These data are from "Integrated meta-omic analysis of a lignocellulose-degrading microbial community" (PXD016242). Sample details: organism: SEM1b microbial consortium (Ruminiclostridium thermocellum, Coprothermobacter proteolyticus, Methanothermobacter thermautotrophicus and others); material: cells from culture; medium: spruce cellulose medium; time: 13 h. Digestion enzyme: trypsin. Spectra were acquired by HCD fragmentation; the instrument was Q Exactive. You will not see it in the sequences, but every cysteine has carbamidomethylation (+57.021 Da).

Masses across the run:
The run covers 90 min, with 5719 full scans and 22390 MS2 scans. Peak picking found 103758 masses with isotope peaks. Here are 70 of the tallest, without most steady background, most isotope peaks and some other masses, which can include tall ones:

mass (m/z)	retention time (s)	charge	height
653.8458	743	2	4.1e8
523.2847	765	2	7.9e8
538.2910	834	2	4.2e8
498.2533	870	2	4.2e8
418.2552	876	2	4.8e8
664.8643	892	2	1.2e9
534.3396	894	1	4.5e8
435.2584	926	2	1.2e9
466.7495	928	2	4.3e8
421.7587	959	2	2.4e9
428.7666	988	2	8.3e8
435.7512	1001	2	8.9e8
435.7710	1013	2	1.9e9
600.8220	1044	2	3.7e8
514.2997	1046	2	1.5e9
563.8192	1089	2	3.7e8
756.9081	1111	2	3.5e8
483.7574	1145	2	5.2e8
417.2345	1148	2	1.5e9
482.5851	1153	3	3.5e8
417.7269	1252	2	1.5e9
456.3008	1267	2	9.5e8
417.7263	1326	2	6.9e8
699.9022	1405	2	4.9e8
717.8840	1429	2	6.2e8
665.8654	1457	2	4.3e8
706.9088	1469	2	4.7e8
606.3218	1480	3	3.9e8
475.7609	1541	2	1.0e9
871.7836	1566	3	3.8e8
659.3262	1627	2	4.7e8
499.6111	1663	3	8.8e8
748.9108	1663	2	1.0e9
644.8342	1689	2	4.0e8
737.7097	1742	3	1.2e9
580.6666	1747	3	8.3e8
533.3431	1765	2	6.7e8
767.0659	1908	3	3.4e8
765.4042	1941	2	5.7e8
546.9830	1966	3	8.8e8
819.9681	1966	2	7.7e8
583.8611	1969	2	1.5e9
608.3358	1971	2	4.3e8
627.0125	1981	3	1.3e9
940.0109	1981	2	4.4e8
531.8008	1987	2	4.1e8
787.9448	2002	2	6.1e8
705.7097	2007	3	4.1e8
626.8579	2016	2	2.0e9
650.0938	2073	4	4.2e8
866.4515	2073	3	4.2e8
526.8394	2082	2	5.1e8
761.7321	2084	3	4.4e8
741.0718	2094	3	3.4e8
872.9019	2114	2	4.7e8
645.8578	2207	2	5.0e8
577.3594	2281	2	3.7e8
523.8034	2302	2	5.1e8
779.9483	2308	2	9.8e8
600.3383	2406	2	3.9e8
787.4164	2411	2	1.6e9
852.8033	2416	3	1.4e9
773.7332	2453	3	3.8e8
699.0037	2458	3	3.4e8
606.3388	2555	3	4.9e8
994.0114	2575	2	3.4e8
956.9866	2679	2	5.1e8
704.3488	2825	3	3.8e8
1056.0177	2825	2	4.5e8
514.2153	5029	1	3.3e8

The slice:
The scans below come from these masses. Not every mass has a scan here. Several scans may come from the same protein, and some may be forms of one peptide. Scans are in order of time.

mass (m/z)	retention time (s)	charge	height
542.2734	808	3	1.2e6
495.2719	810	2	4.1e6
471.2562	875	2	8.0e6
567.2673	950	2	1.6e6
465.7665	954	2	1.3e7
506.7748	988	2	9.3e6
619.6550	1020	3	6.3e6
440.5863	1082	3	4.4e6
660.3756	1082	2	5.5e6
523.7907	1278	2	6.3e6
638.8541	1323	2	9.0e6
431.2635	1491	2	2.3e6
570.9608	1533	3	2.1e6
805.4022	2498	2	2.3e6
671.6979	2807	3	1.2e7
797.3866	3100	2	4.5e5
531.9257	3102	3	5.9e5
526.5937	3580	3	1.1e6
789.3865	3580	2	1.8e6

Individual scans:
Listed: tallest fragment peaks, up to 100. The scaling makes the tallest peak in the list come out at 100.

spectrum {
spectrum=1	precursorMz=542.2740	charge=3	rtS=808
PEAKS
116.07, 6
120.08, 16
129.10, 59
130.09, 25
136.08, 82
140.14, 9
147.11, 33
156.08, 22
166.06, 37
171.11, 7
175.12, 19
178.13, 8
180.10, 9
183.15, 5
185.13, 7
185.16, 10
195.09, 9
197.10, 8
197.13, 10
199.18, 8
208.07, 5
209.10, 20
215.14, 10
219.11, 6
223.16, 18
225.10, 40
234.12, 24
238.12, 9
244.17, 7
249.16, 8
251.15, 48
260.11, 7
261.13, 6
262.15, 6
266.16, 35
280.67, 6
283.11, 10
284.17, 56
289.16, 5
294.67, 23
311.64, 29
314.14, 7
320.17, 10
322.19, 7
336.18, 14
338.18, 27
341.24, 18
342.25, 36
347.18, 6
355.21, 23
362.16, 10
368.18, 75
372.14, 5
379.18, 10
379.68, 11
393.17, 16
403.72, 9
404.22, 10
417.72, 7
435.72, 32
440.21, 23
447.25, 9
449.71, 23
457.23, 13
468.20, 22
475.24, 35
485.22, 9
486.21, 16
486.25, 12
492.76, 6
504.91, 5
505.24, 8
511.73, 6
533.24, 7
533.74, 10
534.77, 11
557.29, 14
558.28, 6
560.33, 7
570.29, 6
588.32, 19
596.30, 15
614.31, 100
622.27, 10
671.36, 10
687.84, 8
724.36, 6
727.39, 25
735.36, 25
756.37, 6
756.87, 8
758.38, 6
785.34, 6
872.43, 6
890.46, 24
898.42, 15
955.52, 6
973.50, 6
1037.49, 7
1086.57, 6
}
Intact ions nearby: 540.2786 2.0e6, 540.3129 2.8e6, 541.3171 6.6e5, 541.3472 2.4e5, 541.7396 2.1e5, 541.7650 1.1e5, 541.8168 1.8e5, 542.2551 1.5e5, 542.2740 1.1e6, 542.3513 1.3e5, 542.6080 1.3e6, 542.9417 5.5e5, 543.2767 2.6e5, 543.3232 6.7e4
Candidates:
* IHSHLM[Oxidation]YLGAMAHK (prob. 99%)
Protein: EchE (COPRO5265_0933, B5Y915, Coprothermobacter proteolyticus)
Peak annotations:
  129.10 y1-H2O
  130.09 y1-NH3
  136.08 imm(Y)
  147.11 y1
  171.11 LG internal
  197.10 HS-CO internal
  209.10 AH internal
  223.16 a2
  225.10 HS internal
  238.12 b4++
  251.15 b2
  260.11 GAM internal
  261.13 LM[Oxidation] internal
  266.16 y2-H2O
  284.17 y2
  294.67 b5++
  320.17 b3-H2O
  338.18 b3
  355.21 y3
  362.16 HSH internal
  368.18 b6++
  447.25 a4
  449.71 b7++
  457.23 b4-H2O
  475.24 b4
  485.22 SHLM[Oxidation] internal
  486.25 y4
  534.77 b9++
  557.29 y5
  560.33 a5
  570.29 b10++
  588.32 b5
  614.31 y6
  671.36 b6-CH4SO
  687.84 y12++
  724.36 y13-CH4SO++
  727.39 y7
  735.36 b6
  756.37 y13++
  756.87 y13++ isotope
  890.46 y8
  898.42 b7
  973.50 y9-CH4SO
  1037.49 y9
  1086.57 y10-CH4SO

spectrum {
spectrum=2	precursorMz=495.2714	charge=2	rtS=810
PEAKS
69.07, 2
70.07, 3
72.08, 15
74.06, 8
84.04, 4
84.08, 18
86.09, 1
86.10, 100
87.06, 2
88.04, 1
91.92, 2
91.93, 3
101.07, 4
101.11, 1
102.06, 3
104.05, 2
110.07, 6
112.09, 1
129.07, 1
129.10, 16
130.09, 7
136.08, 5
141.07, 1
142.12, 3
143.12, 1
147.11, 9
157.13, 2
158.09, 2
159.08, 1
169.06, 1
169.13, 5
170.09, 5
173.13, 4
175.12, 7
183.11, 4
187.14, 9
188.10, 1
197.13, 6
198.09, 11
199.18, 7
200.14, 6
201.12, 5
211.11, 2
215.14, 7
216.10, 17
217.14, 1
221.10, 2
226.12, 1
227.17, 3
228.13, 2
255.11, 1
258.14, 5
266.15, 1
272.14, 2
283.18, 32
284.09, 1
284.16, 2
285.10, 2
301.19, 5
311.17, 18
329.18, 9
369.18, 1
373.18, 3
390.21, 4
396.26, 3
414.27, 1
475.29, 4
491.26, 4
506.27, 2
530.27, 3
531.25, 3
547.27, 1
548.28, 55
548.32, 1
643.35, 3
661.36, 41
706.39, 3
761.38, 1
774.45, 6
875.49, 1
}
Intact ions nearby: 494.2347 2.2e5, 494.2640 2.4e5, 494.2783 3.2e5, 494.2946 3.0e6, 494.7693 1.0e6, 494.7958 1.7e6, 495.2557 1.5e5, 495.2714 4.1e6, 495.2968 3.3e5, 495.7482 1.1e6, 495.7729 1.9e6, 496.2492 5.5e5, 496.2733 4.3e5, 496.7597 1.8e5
Candidates:
* GGTILGTTNR (prob. 99%)
Protein: 6-phosphofructokinase (pfkA2, L7VU38, Thermoclostridium stercorarium)
Peak annotations:
  74.06 imm(T)
  86.10 imm(L/I)
  87.06 a2
  112.09 imm(R-NH3)
  141.07 GT-H2O internal
  158.09 y1-NH3
  159.08 GT internal
  175.12 y1
  187.14 TI-CO internal
  188.10 a3
  197.13 TI-H2O internal
  198.09 b3-H2O
  199.18 IL-CO internal
  215.14 TI internal
  216.10 b3
  227.17 IL internal
  272.14 y2-NH3
  301.19 a4
  311.17 b4-H2O
  329.18 b4
  373.18 y3-NH3
  390.21 y3
  491.26 y4
  530.27 y5-H2O
  531.25 y5-NH3
  548.28 y5
  643.35 y6-H2O
  661.36 y6
  774.45 y7
  875.49 y8

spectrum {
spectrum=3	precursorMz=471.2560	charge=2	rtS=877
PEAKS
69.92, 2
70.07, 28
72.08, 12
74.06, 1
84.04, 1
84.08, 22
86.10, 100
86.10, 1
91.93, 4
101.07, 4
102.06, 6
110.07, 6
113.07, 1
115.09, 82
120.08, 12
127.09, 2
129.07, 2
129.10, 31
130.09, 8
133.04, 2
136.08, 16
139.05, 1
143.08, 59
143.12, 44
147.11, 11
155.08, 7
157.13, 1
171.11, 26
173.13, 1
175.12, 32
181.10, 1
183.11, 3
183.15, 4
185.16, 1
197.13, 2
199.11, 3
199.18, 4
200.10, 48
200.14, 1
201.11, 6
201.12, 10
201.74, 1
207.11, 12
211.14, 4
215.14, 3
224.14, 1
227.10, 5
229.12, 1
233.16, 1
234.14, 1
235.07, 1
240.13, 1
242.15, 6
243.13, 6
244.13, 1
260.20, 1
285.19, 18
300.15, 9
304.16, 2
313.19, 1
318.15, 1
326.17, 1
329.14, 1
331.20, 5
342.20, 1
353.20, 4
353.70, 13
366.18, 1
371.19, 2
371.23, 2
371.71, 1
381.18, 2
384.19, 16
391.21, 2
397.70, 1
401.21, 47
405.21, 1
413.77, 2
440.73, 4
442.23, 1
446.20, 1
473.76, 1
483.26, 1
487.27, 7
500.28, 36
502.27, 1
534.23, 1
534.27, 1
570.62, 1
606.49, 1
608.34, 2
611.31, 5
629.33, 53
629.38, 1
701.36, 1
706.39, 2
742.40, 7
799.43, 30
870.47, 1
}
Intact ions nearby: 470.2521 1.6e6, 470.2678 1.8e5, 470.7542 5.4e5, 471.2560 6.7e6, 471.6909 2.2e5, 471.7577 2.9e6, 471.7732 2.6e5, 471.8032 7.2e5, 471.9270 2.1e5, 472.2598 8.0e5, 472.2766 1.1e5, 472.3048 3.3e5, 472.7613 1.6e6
Candidates:
* AAGLEVPER (prob. 99%)
Protein: EchE (COPRO5265_0933, B5Y915, Coprothermobacter proteolyticus)
Peak annotations:
  70.07 imm(P)
  72.08 imm(V)
  84.04 imm(E-H2O)
  86.10 imm(L/I)
  101.07 AG-CO internal
  102.06 imm(E)
  115.09 a2
  129.07 AG internal
  143.08 b2
  143.12 GL-CO internal
  171.11 GL internal
  175.12 y1
  197.13 VP internal
  199.11 PE-CO internal
  200.10 b3
  201.12 EV-CO internal
  215.14 LE-CO internal
  227.10 PE internal
  229.12 EV internal
  242.15 AGL internal
  243.13 LE internal
  285.19 a4
  300.15 GLE internal
  304.16 y2
  313.19 b4
  326.17 EVP internal
  342.20 LEV internal
  371.19 AGLE internal
  371.71 y6++
  384.19 y3-NH3
  391.21 y7-H2O++
  401.21 y3
  442.23 b5
  483.26 y4-NH3
  500.28 y4
  611.31 y5-H2O
  629.33 y5
  742.40 y6
  799.43 y7
  870.47 y8

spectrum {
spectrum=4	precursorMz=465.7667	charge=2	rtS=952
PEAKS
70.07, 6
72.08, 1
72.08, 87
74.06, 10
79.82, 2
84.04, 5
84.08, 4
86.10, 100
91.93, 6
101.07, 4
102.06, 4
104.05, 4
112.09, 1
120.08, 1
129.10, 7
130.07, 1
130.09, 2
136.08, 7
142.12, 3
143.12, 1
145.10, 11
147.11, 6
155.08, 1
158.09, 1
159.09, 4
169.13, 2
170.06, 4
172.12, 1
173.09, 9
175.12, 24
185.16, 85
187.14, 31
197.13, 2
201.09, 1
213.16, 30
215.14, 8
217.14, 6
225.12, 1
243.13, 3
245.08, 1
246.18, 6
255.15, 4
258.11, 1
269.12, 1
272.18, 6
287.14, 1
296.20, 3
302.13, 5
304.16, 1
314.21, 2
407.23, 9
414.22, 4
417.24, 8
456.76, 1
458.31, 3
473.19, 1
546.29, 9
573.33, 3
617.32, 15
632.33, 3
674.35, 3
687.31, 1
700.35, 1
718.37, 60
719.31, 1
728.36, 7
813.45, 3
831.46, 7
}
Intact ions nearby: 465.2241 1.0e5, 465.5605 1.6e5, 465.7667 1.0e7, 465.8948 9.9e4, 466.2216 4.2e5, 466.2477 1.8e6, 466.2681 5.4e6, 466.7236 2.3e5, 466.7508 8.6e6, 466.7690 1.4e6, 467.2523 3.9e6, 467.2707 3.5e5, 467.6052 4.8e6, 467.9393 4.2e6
Candidates:
* VLTAELER (prob. 99%)
Protein: EchE (COPRO5265_0933, B5Y915, Coprothermobacter proteolyticus)
Peak annotations:
  72.08 imm(V)
  74.06 imm(T)
  84.04 imm(E-H2O)
  86.10 imm(L/I)
  102.06 imm(E)
  112.09 imm(R-NH3)
  145.10 TA-CO internal
  155.08 TA-H2O internal
  158.09 y1-NH3
  173.09 TA internal
  175.12 y1
  185.16 a2
  187.14 LT-CO internal
  197.13 LT-H2O internal
  201.09 AE internal
  213.16 b2
  215.14 LT internal
  225.12 EL-H2O internal
  243.13 EL internal
  287.14 y2-NH3
  296.20 b3-H2O
  302.13 TAE internal
  304.16 y2
  314.21 b3
  407.23 y7-H2O++
  417.24 y3
  456.76 p-H2O++
  546.29 y4
  617.32 y5
  718.37 y6
  813.45 y7-H2O
  831.46 y7

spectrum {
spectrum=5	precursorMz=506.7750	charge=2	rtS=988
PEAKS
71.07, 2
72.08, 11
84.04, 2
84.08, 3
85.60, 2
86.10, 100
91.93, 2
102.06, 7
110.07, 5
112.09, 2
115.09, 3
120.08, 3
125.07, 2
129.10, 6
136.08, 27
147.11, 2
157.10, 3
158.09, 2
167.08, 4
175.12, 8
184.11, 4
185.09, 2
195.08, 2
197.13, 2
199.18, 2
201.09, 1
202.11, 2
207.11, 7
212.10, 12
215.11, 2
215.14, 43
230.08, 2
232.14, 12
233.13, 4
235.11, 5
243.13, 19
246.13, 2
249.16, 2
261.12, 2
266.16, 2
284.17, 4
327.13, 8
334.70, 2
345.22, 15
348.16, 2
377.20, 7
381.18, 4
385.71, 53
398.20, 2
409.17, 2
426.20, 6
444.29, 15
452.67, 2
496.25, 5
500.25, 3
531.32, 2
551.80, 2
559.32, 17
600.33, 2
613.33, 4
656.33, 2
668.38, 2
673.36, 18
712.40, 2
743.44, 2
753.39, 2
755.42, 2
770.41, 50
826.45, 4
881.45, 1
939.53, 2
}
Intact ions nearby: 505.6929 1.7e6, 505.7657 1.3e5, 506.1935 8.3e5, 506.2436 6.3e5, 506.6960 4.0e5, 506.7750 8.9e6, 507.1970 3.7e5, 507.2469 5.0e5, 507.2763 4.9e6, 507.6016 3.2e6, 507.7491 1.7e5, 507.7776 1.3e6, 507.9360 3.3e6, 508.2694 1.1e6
Candidates:
* IEPNDVIGR (prob. 99%)
Protein: EchE (COPRO5265_0933, B5Y915, Coprothermobacter proteolyticus)
Peak annotations:
  72.08 imm(V)
  84.04 imm(E-H2O)
  86.10 imm(L/I)
  102.06 imm(E)
  112.09 imm(R-NH3)
  158.09 y1-NH3
  175.12 y1
  184.11 PN-CO internal
  212.10 PN internal
  215.11 y2-NH3
  215.14 a2
  230.08 ND internal
  232.14 y2
  243.13 b2
  327.13 PND internal
  345.22 y3
  377.20 y7-NH3++
  385.71 y7++
  426.20 PNDV internal
  444.29 y4
  559.32 y5
  656.33 y6-NH3
  673.36 y6
  753.39 y7-NH3
  770.41 y7
  881.45 y8-H2O

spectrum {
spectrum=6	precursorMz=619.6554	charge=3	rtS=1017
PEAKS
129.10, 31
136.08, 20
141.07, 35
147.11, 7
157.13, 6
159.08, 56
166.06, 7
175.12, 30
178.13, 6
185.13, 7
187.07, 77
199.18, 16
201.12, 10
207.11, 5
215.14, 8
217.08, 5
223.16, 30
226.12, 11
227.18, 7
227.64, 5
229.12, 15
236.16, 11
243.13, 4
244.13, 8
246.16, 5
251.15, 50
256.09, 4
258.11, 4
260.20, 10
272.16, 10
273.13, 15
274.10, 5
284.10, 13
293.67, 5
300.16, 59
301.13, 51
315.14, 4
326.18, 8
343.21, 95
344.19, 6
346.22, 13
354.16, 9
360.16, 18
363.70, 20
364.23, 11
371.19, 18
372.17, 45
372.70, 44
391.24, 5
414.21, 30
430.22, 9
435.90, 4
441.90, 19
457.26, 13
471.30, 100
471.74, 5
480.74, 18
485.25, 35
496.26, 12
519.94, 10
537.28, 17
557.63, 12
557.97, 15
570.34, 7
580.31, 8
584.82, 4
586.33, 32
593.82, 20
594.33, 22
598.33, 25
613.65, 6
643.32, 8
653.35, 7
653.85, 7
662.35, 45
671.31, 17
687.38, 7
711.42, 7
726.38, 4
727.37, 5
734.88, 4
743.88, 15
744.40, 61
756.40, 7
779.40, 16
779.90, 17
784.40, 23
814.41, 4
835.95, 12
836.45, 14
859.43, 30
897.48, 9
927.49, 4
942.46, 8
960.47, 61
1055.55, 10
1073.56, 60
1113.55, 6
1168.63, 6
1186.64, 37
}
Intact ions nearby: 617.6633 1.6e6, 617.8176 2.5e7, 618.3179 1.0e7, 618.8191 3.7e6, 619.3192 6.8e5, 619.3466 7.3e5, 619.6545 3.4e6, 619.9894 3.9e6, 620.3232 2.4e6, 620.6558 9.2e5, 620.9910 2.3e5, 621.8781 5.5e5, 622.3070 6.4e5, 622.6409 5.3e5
Candidates:
* GELAYHLITDGTDKPGR[Methyl] (prob. 55%)
Protein: EchE (COPRO5265_0933, B5Y915, Coprothermobacter proteolyticus), if the peptide is right
Peak annotations:
  136.08 imm(Y)
  157.13 LA-CO internal
  159.08 a2
  185.13 LA internal
  187.07 b2
  199.18 LI-CO internal
  215.14 IT internal
  217.08 TD internal
  223.16 HL-CO internal
  227.18 LI internal
  227.64 y4-NH3++
  236.16 y4++
  243.13 EL internal
  244.13 DK internal
  246.16 y2
  251.15 HL internal
  256.09 TDG-H2O internal
  272.16 a3
  273.13 YH-CO internal
  274.10 TDG internal
  293.67 y5++
  300.16 b3
  301.13 YH internal
  326.18 y3-NH3
  343.21 y3
  344.19 y6++
  363.70 y7-H2O++
  364.23 HLI internal
  371.19 b4
  372.17 AYH internal
  372.70 y7++
  414.21 YHL internal
  430.22 y8++
  471.30 y4
  471.74 y9-H2O++
  480.74 y9++
  485.25 LAYH internal
  519.94 y14+++
  537.28 y10++
  557.63 y15+++
  557.97 y15+++ isotope
  584.82 y11-H2O++
  586.33 y5
  593.82 y11++
  594.33 y11++ isotope
  613.65 p-H2O+++
  643.32 a6
  653.35 y12-H2O++
  653.85 y12-H2O++ isotope
  662.35 y12++
  671.31 b6
  687.38 y6
  727.37 y7-NH3
  734.88 y13-H2O++
  743.88 y13++
  744.40 y7
  756.40 a7
  779.40 y14++
  779.90 y14++ isotope
  784.40 b7
  835.95 y15++
  836.45 y15++ isotope
  859.43 y8
  897.48 b8
  942.46 y9-H2O
  960.47 y9
  1055.55 y10-H2O
  1073.56 y10
  1113.55 b10
  1168.63 y11-H2O
  1186.64 y11

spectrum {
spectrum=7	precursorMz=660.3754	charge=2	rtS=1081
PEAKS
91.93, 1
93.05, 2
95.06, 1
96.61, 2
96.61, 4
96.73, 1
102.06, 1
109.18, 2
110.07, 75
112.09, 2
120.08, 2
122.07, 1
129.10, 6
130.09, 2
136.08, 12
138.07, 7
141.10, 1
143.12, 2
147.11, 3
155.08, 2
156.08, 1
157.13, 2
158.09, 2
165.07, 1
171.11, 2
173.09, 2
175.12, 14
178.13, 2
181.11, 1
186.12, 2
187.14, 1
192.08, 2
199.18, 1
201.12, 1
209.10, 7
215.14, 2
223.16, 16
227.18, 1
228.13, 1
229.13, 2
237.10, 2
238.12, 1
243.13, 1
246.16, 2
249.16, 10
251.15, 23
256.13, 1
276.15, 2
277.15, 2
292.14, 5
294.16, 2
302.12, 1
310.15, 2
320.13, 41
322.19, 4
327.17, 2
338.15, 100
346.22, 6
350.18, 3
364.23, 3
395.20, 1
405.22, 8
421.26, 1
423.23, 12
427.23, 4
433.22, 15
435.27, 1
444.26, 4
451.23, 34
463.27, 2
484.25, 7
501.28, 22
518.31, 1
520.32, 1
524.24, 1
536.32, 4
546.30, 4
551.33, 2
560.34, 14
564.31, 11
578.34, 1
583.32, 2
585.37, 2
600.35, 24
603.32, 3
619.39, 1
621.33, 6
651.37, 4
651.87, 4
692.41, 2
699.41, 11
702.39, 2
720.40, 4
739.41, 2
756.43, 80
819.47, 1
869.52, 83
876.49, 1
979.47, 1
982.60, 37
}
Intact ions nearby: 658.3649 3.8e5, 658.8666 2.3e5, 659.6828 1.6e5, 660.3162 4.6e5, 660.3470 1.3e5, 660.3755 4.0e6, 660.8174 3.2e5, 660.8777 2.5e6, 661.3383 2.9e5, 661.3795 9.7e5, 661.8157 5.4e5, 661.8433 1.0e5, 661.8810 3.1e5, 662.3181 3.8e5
Candidates:
* EAHLLGVVGPTAR (prob. 99%)
Protein: EchE (COPRO5265_0933, B5Y915, Coprothermobacter proteolyticus)
Peak annotations:
  102.06 a1
  110.07 imm(H)
  112.09 imm(R-NH3)
  143.12 LG-CO internal
  155.08 GP internal
  158.09 y1-NH3
  171.11 LG internal
  173.09 a2
  175.12 y1
  181.11 AH-CO internal
  199.18 LL-CO internal
  209.10 AH internal
  223.16 HL-CO internal
  227.18 LL internal
  229.13 y2-NH3
  238.12 GPT-H2O internal
  246.16 y2
  251.15 HL internal
  256.13 GPT internal
  310.15 a3
  320.13 b3-H2O
  322.19 AHL internal
  327.17 GPTA internal
  338.15 b3
  364.23 HLL internal
  421.26 HLLG internal
  423.23 a4
  427.23 y4-NH3
  433.22 b4-H2O
  435.27 AHLL internal
  444.26 y4
  451.23 b4
  484.25 y5-NH3
  501.28 y5
  536.32 a5
  546.30 b5-H2O
  551.33 y11-H2O++
  560.34 y11++
  564.31 b5
  583.32 y6-NH3
  600.35 y6
  603.32 b6-H2O
  621.33 b6
  651.37 p-H2O++
  651.87 p-H2O++ isotope
  692.41 a7
  699.41 y7
  702.39 b7-H2O
  720.40 b7
  739.41 y8-NH3
  756.43 y8
  819.47 b8
  869.52 y9
  876.49 b9
  982.60 y10

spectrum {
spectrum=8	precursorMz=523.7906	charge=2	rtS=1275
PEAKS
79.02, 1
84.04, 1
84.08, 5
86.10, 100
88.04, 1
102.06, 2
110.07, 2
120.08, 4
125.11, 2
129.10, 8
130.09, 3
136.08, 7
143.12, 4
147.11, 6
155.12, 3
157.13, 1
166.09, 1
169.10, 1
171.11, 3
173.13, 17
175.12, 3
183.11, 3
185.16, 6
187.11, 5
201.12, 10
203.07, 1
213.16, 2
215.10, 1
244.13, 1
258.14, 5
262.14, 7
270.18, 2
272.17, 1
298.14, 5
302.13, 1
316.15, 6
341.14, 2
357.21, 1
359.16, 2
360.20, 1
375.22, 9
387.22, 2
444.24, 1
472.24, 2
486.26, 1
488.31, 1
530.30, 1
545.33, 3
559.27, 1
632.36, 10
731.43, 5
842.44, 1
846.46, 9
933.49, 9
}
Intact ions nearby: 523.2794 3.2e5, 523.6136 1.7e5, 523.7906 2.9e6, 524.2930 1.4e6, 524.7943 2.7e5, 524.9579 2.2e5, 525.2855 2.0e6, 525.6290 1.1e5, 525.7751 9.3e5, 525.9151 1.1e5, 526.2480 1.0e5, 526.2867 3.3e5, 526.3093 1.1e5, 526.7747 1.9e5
Candidates:
* LSDVSGILDK (prob. 99%)
Protein: 6-phosphofructokinase (pfkA2, L7VU38, Thermoclostridium stercorarium)
Peak annotations:
  84.08 imm(K-NH3)
  86.10 imm(L/I)
  88.04 imm(D)
  129.10 y1-H2O
  130.09 y1-NH3
  143.12 GI-CO internal
  147.11 y1
  169.10 VS-H2O internal
  171.11 GI internal
  173.13 a2
  183.11 b2-H2O
  187.11 VS internal
  201.12 b2
  203.07 SD internal
  215.10 DV internal
  244.13 y2-H2O
  258.14 SGI internal
  262.14 y2
  298.14 b3-H2O
  302.13 SDV internal
  316.15 b3
  357.21 y3-H2O
  359.16 DVSG internal
  375.22 y3
  488.31 y4
  545.33 y5
  559.27 b6
  632.36 y6
  731.43 y7
  846.46 y8
  933.49 y9

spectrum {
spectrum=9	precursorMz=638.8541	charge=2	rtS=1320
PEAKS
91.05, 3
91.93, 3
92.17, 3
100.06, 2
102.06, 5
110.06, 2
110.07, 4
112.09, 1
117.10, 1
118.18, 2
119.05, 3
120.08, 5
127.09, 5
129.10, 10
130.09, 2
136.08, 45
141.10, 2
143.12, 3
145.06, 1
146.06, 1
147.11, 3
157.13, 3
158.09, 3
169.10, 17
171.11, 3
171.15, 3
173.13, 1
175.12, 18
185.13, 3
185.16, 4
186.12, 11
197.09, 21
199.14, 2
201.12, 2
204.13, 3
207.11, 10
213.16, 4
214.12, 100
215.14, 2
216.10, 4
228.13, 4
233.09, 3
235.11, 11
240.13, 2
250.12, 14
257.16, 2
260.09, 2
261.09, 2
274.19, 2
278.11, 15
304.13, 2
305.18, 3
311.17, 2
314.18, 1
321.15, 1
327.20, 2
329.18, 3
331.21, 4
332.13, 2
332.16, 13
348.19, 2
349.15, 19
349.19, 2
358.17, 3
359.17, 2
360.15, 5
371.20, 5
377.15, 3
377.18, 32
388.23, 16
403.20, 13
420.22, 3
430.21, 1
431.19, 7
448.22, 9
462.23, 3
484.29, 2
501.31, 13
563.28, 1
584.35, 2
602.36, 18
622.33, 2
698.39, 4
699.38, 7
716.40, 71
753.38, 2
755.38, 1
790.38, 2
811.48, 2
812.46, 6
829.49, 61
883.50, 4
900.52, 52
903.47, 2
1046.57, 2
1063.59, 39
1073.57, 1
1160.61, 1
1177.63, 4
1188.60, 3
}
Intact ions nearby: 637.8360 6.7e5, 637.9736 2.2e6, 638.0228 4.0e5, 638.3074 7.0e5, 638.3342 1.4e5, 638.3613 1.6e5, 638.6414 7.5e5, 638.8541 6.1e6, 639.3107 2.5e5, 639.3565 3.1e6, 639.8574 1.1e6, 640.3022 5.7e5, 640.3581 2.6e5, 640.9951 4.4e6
Candidates:
* VNYAINTLGGVR (prob. 99%)
Protein: EchE (COPRO5265_0933, B5Y915, Coprothermobacter proteolyticus)
Peak annotations:
  112.09 imm(R-NH3)
  136.08 imm(Y)
  143.12 LG-CO internal
  157.13 AI-CO internal
  158.09 y1-NH3
  171.11 LG internal
  175.12 y1
  185.13 AI internal
  186.12 a2
  197.09 b2-NH3
  207.11 YA-CO internal
  214.12 b2
  215.14 TL internal
  216.10 NT internal
  228.13 IN internal
  235.11 YA internal
  250.12 NY-CO internal
  257.16 y2-NH3
  274.19 y2
  278.11 NY internal
  311.17 INT-H2O internal
  314.18 y3-NH3
  327.20 LGGV internal
  329.18 INT internal
  331.21 y3
  348.19 YAI internal
  349.15 NYA internal
  349.19 a3
  359.17 b3-H2O
  360.15 b3-NH3
  371.20 y4-NH3
  377.18 b3
  388.23 y4
  420.22 a4
  430.21 b4-H2O
  431.19 b4-NH3
  448.22 b4
  462.23 NYAI internal
  484.29 y5-NH3
  501.31 y5
  584.35 y6-H2O
  602.36 y6
  698.39 y7-H2O
  699.38 y7-NH3
  716.40 y7
  811.48 y8-H2O
  812.46 y8-NH3
  829.49 y8
  883.50 y9-NH3
  900.52 y9
  1046.57 y10-NH3
  1063.59 y10
  1160.61 y11-NH3
  1177.63 y11

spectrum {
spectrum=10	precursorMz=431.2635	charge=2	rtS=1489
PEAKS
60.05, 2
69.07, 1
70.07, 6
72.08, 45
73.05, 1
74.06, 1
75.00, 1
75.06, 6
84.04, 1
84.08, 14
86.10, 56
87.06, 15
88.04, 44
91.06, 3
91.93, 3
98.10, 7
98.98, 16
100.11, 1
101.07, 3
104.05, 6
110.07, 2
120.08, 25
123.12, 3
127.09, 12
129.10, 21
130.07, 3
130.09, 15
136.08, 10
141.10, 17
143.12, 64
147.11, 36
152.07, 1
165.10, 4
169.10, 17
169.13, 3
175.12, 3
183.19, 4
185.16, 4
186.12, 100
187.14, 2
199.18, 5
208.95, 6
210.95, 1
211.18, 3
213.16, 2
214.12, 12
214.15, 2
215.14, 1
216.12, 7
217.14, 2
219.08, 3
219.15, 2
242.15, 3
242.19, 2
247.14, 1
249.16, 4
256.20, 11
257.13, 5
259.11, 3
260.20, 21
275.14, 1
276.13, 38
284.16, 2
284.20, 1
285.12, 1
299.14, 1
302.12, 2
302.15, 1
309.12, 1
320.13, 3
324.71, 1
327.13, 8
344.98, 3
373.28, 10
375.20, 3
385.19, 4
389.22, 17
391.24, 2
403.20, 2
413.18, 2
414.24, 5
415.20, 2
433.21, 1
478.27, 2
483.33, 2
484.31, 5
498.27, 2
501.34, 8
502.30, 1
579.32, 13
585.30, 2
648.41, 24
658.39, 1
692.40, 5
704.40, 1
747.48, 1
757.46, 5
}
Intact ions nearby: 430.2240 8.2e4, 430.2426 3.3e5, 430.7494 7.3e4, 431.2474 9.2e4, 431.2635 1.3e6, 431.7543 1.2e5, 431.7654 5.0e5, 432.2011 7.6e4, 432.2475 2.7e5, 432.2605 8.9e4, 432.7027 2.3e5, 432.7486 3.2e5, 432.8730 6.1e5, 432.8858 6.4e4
Candidates:
* NVFQIIK (prob. 99%)
Protein: F420-non-reducing hydrogenase subunit A (mvhA, Q50783, Methanothermobacter thermautotrophicus)
Peak annotations:
  72.08 imm(V)
  84.04 imm(Q-NH3)
  84.08 imm(K-NH3)
  86.10 imm(L/I)
  87.06 a1
  101.07 imm(Q)
  120.08 imm(F)
  129.10 y1-H2O
  130.09 y1-NH3
  147.11 y1
  186.12 a2
  214.12 b2
  214.15 QI-CO internal
  219.15 VF-CO internal
  242.15 QI internal
  242.19 y2-H2O
  247.14 VF internal
  260.20 y2
  276.13 FQ internal
  324.71 y5++
  373.28 y3
  375.20 VFQ internal
  389.22 FQI internal
  483.33 y4-H2O
  484.31 y4-NH3
  501.34 y4
  502.30 FQII internal
  585.30 b5-NH3
  648.41 y5
  747.48 y6

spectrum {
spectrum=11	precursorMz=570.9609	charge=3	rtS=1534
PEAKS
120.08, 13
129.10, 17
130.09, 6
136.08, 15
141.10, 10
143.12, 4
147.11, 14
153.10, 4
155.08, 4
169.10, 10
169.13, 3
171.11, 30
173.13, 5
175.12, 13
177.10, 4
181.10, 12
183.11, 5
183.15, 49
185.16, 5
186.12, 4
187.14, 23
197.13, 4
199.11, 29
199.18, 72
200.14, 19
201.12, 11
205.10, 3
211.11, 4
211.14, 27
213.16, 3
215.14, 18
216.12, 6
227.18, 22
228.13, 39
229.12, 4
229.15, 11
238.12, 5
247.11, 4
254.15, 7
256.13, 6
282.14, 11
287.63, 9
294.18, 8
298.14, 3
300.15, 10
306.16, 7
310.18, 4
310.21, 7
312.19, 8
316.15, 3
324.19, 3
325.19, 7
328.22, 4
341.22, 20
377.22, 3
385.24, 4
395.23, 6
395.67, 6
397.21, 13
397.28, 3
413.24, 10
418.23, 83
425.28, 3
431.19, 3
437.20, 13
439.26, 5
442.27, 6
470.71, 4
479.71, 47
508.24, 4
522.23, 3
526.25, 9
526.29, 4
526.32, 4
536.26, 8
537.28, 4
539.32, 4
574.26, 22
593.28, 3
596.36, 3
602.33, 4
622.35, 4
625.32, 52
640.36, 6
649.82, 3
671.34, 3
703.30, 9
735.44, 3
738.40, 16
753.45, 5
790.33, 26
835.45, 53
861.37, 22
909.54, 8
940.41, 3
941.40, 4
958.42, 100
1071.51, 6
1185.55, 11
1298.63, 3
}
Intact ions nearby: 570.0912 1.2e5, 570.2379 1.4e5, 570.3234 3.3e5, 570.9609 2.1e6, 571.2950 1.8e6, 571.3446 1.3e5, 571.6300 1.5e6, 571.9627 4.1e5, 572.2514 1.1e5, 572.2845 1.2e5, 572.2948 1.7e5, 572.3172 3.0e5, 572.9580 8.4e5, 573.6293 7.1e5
Candidates:
* TPTLINLPASEHMMR (prob. 99%)
Protein: EchE (COPRO5265_0933, B5Y915, Coprothermobacter proteolyticus)
Peak annotations:
  171.11 a2
  175.12 y1
  181.10 b2-H2O
  199.11 b2
  238.12 PAS-H2O internal
  256.13 PAS internal
  282.14 b3-H2O
  287.63 y4++
  294.18 PTL-H2O internal
  300.15 b3
  306.16 y2
  310.21 TLI-H2O internal
  312.19 PTL internal
  325.19 NLP internal
  328.22 TLI internal
  341.22 LIN internal
  385.24 a4
  395.23 b4-H2O
  395.67 y6++
  413.24 b4
  425.28 PTLI internal
  431.19 y7++
  437.20 y3
  442.27 TLIN internal
  470.71 y8-H2O++
  479.71 y8++
  522.23 PASEH internal
  536.26 y9++
  539.32 PTLIN internal
  574.26 y4
  593.28 y10++
  622.35 b6-H2O
  640.36 b6
  649.82 y11++
  703.30 y5
  735.44 b7-H2O
  753.45 b7
  790.33 y6
  861.37 y7
  940.41 y8-H2O
  941.40 y8-NH3
  958.42 y8
  1071.51 y9
  1185.55 y10
  1298.63 y11

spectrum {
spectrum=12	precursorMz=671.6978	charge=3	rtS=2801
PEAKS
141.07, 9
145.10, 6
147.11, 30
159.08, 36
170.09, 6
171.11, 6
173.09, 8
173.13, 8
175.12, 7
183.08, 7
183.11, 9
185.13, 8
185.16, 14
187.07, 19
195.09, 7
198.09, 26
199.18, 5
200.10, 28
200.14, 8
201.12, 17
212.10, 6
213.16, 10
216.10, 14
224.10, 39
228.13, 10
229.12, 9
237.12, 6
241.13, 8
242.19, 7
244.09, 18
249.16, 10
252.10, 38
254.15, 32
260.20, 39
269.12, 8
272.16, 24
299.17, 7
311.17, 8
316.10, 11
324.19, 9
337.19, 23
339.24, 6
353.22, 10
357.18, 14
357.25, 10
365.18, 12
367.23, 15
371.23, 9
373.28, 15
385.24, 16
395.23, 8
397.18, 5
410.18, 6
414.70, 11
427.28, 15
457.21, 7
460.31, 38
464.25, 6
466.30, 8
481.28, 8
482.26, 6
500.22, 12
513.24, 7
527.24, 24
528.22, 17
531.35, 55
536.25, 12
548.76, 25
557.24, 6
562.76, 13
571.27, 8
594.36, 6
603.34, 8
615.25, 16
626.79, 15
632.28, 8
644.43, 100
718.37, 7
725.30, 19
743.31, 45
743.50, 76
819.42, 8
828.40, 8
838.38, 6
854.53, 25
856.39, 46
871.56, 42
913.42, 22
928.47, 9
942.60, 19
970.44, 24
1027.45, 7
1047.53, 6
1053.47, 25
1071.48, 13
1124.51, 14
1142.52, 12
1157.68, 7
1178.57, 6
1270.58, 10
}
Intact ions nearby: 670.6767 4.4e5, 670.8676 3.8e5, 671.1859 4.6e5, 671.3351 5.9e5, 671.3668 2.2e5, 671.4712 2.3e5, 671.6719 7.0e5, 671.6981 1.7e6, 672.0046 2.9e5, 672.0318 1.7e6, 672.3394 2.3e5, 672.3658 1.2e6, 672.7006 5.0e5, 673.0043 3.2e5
Candidates: unidentified

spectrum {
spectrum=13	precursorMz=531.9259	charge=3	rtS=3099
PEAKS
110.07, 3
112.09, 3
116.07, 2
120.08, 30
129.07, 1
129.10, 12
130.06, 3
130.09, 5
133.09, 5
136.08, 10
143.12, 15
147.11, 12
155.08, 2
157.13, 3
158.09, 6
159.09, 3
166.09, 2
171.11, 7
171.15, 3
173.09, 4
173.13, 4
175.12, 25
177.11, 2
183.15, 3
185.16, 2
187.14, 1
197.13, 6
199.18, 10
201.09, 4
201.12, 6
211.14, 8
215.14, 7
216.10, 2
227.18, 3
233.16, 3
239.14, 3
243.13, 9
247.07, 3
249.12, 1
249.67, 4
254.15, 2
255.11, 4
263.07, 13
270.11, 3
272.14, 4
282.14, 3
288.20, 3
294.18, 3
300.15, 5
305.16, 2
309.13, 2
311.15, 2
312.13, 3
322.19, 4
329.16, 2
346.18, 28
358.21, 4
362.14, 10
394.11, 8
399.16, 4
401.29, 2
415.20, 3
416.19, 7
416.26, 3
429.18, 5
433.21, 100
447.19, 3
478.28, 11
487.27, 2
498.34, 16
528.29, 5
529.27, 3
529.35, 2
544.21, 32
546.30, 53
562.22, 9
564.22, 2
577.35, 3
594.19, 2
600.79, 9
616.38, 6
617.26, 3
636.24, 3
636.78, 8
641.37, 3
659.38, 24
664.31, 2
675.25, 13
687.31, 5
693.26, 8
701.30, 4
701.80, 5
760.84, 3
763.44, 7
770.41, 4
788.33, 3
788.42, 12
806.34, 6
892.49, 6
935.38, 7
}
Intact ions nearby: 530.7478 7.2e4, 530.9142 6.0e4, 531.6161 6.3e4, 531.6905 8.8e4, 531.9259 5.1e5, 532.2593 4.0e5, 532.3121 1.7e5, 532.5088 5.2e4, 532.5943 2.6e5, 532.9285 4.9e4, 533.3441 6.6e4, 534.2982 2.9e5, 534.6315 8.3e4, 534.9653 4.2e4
Candidates:
* EAVM[Oxidation]DMLELLSGNR (prob. 99%)
Protein: EchE (COPRO5265_0933, B5Y915, Coprothermobacter proteolyticus)
Peak annotations:
  112.09 imm(R-NH3)
  143.12 AV-CO internal
  158.09 y1-NH3
  171.11 AV internal
  173.09 a2
  173.13 LS-CO internal
  175.12 y1
  199.18 LL-CO internal
  201.09 b2
  201.12 LS internal
  215.14 LE-CO internal
  227.18 LL internal
  243.13 LE internal
  247.07 DM internal
  263.07 M[Oxidation]D internal
  272.14 y2-NH3
  282.14 b3-H2O
  300.15 b3
  329.16 y3-NH3
  346.18 y3
  362.14 VM[Oxidation]D internal
  394.11 M[Oxidation]DM internal
  415.20 y4-H2O
  416.19 y4-NH3
  429.18 b4-H2O
  433.21 y4
  447.19 b4
  528.29 y5-H2O
  529.27 y5-NH3
  544.21 b5-H2O
  546.30 y5
  562.22 b5
  641.37 y6-H2O
  659.38 y6
  675.25 b6-H2O
  693.26 b6
  770.41 y7-H2O
  788.33 b7-H2O
  788.42 y7
  806.34 b7
  935.38 b8

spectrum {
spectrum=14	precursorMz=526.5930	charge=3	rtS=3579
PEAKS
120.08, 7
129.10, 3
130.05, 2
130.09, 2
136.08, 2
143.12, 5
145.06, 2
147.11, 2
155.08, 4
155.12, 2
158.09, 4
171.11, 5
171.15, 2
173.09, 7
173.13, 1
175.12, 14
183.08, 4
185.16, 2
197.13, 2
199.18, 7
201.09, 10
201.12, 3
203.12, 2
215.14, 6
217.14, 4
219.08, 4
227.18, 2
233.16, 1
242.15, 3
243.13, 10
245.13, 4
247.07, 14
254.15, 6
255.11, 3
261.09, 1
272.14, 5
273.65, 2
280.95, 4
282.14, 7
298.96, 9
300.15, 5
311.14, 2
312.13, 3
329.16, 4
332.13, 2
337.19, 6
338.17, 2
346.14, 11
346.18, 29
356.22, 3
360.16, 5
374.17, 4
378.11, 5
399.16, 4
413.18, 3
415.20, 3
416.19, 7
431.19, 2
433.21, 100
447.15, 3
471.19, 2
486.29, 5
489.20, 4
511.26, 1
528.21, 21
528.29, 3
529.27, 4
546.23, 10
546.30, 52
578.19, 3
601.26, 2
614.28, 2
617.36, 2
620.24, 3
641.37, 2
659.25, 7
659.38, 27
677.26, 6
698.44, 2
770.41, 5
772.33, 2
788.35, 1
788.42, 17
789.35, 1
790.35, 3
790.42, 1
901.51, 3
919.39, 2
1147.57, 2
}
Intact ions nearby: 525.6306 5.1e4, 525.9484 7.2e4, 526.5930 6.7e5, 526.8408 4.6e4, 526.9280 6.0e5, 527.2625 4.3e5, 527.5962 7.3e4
Compared with scan 13, the neutral mass is about 16.00 Da lighter. Shared peaks include that scan's b2, b3, y1, y3, y4, y5, y6 and y7. Shifted by that mass: that scan's b4 to 431.19, b5 to 546.23, b6 to 677.26, b7 to 790.35, b8 to 919.39.
Candidates:
* EAVMDMLELLSGNR (prob. 99%)
Protein: EchE (COPRO5265_0933, B5Y915, Coprothermobacter proteolyticus)
Peak annotations:
  143.12 AV-CO internal
  145.06 SG internal
  158.09 y1-NH3
  171.11 AV internal
  173.09 a2
  173.13 LS-CO internal
  175.12 y1
  183.08 b2-H2O
  199.18 LL-CO internal
  201.09 b2
  201.12 LS internal
  215.14 LE-CO internal
  217.14 ML-CO internal
  219.08 MD-CO internal
  227.18 LL internal
  243.13 LE internal
  245.13 ML internal
  247.07 MD internal
  272.14 y2-NH3
  273.65 y5++
  282.14 b3-H2O
  300.15 b3
  329.16 y3-NH3
  346.14 VMD internal
  346.18 y3
  356.22 LEL internal
  360.16 DML internal
  374.17 MLE internal
  378.11 MDM internal
  413.18 b4-H2O
  415.20 y4-H2O
  416.19 y4-NH3
  431.19 b4
  433.21 y4
  489.20 DMLE internal
  528.21 b5-H2O
  528.29 y5-H2O
  529.27 y5-NH3
  546.23 b5
  546.30 y5
  641.37 y6-H2O
  659.25 b6-H2O
  659.38 y6
  677.26 b6
  770.41 y7-H2O
  772.33 b7-H2O
  788.42 y7
  790.35 b7
  901.51 y8
  919.39 b8
  1147.57 y10

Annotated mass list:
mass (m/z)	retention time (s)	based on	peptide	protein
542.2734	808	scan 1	IHSHLM[Oxidation]YLGAMAHK	EchE (B5Y915)
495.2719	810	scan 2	GGTILGTTNR	pfkA2
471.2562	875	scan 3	AAGLEVPER	EchE (B5Y915)
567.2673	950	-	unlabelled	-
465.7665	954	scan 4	VLTAELER	EchE (B5Y915)
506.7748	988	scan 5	IEPNDVIGR	EchE (B5Y915)
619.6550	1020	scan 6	GELAYHLITDGTDKPGR[Methyl] (uncertain)	EchE (B5Y915), if the peptide is right
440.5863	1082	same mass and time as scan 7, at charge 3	EAHLLGVVGPTAR	EchE (B5Y915)
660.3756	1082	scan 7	EAHLLGVVGPTAR	EchE (B5Y915)
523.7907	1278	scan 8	LSDVSGILDK	pfkA2
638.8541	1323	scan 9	VNYAINTLGGVR	EchE (B5Y915)
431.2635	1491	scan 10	NVFQIIK	mvhA
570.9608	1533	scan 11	TPTLINLPASEHMMR	EchE (B5Y915)
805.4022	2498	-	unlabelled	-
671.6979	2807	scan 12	unlabelled	-
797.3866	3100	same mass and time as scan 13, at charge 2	EAVM[Oxidation]DMLELLSGNR	EchE (B5Y915)
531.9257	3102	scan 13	EAVM[Oxidation]DMLELLSGNR	EchE (B5Y915)
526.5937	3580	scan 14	EAVMDMLELLSGNR	EchE (B5Y915)
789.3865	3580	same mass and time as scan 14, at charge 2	EAVMDMLELLSGNR	EchE (B5Y915)

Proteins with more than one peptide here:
- Scans 1, 3, 4, 5, 7, 9, 11, 13 and 14: 8 peptides of EchE (COPRO5265_0933, B5Y915, Coprothermobacter proteolyticus). These scans cover residues 81-89, 95-116, 131-156, 205-217, 288-296 and 323-337 of its 360 residues. Scan 6 may belong here too.
- Scans 2 and 8: 2 peptides of 6-phosphofructokinase (pfkA2, L7VU38, Thermoclostridium stercorarium). These scans cover residues 56-75 of its 363 residues.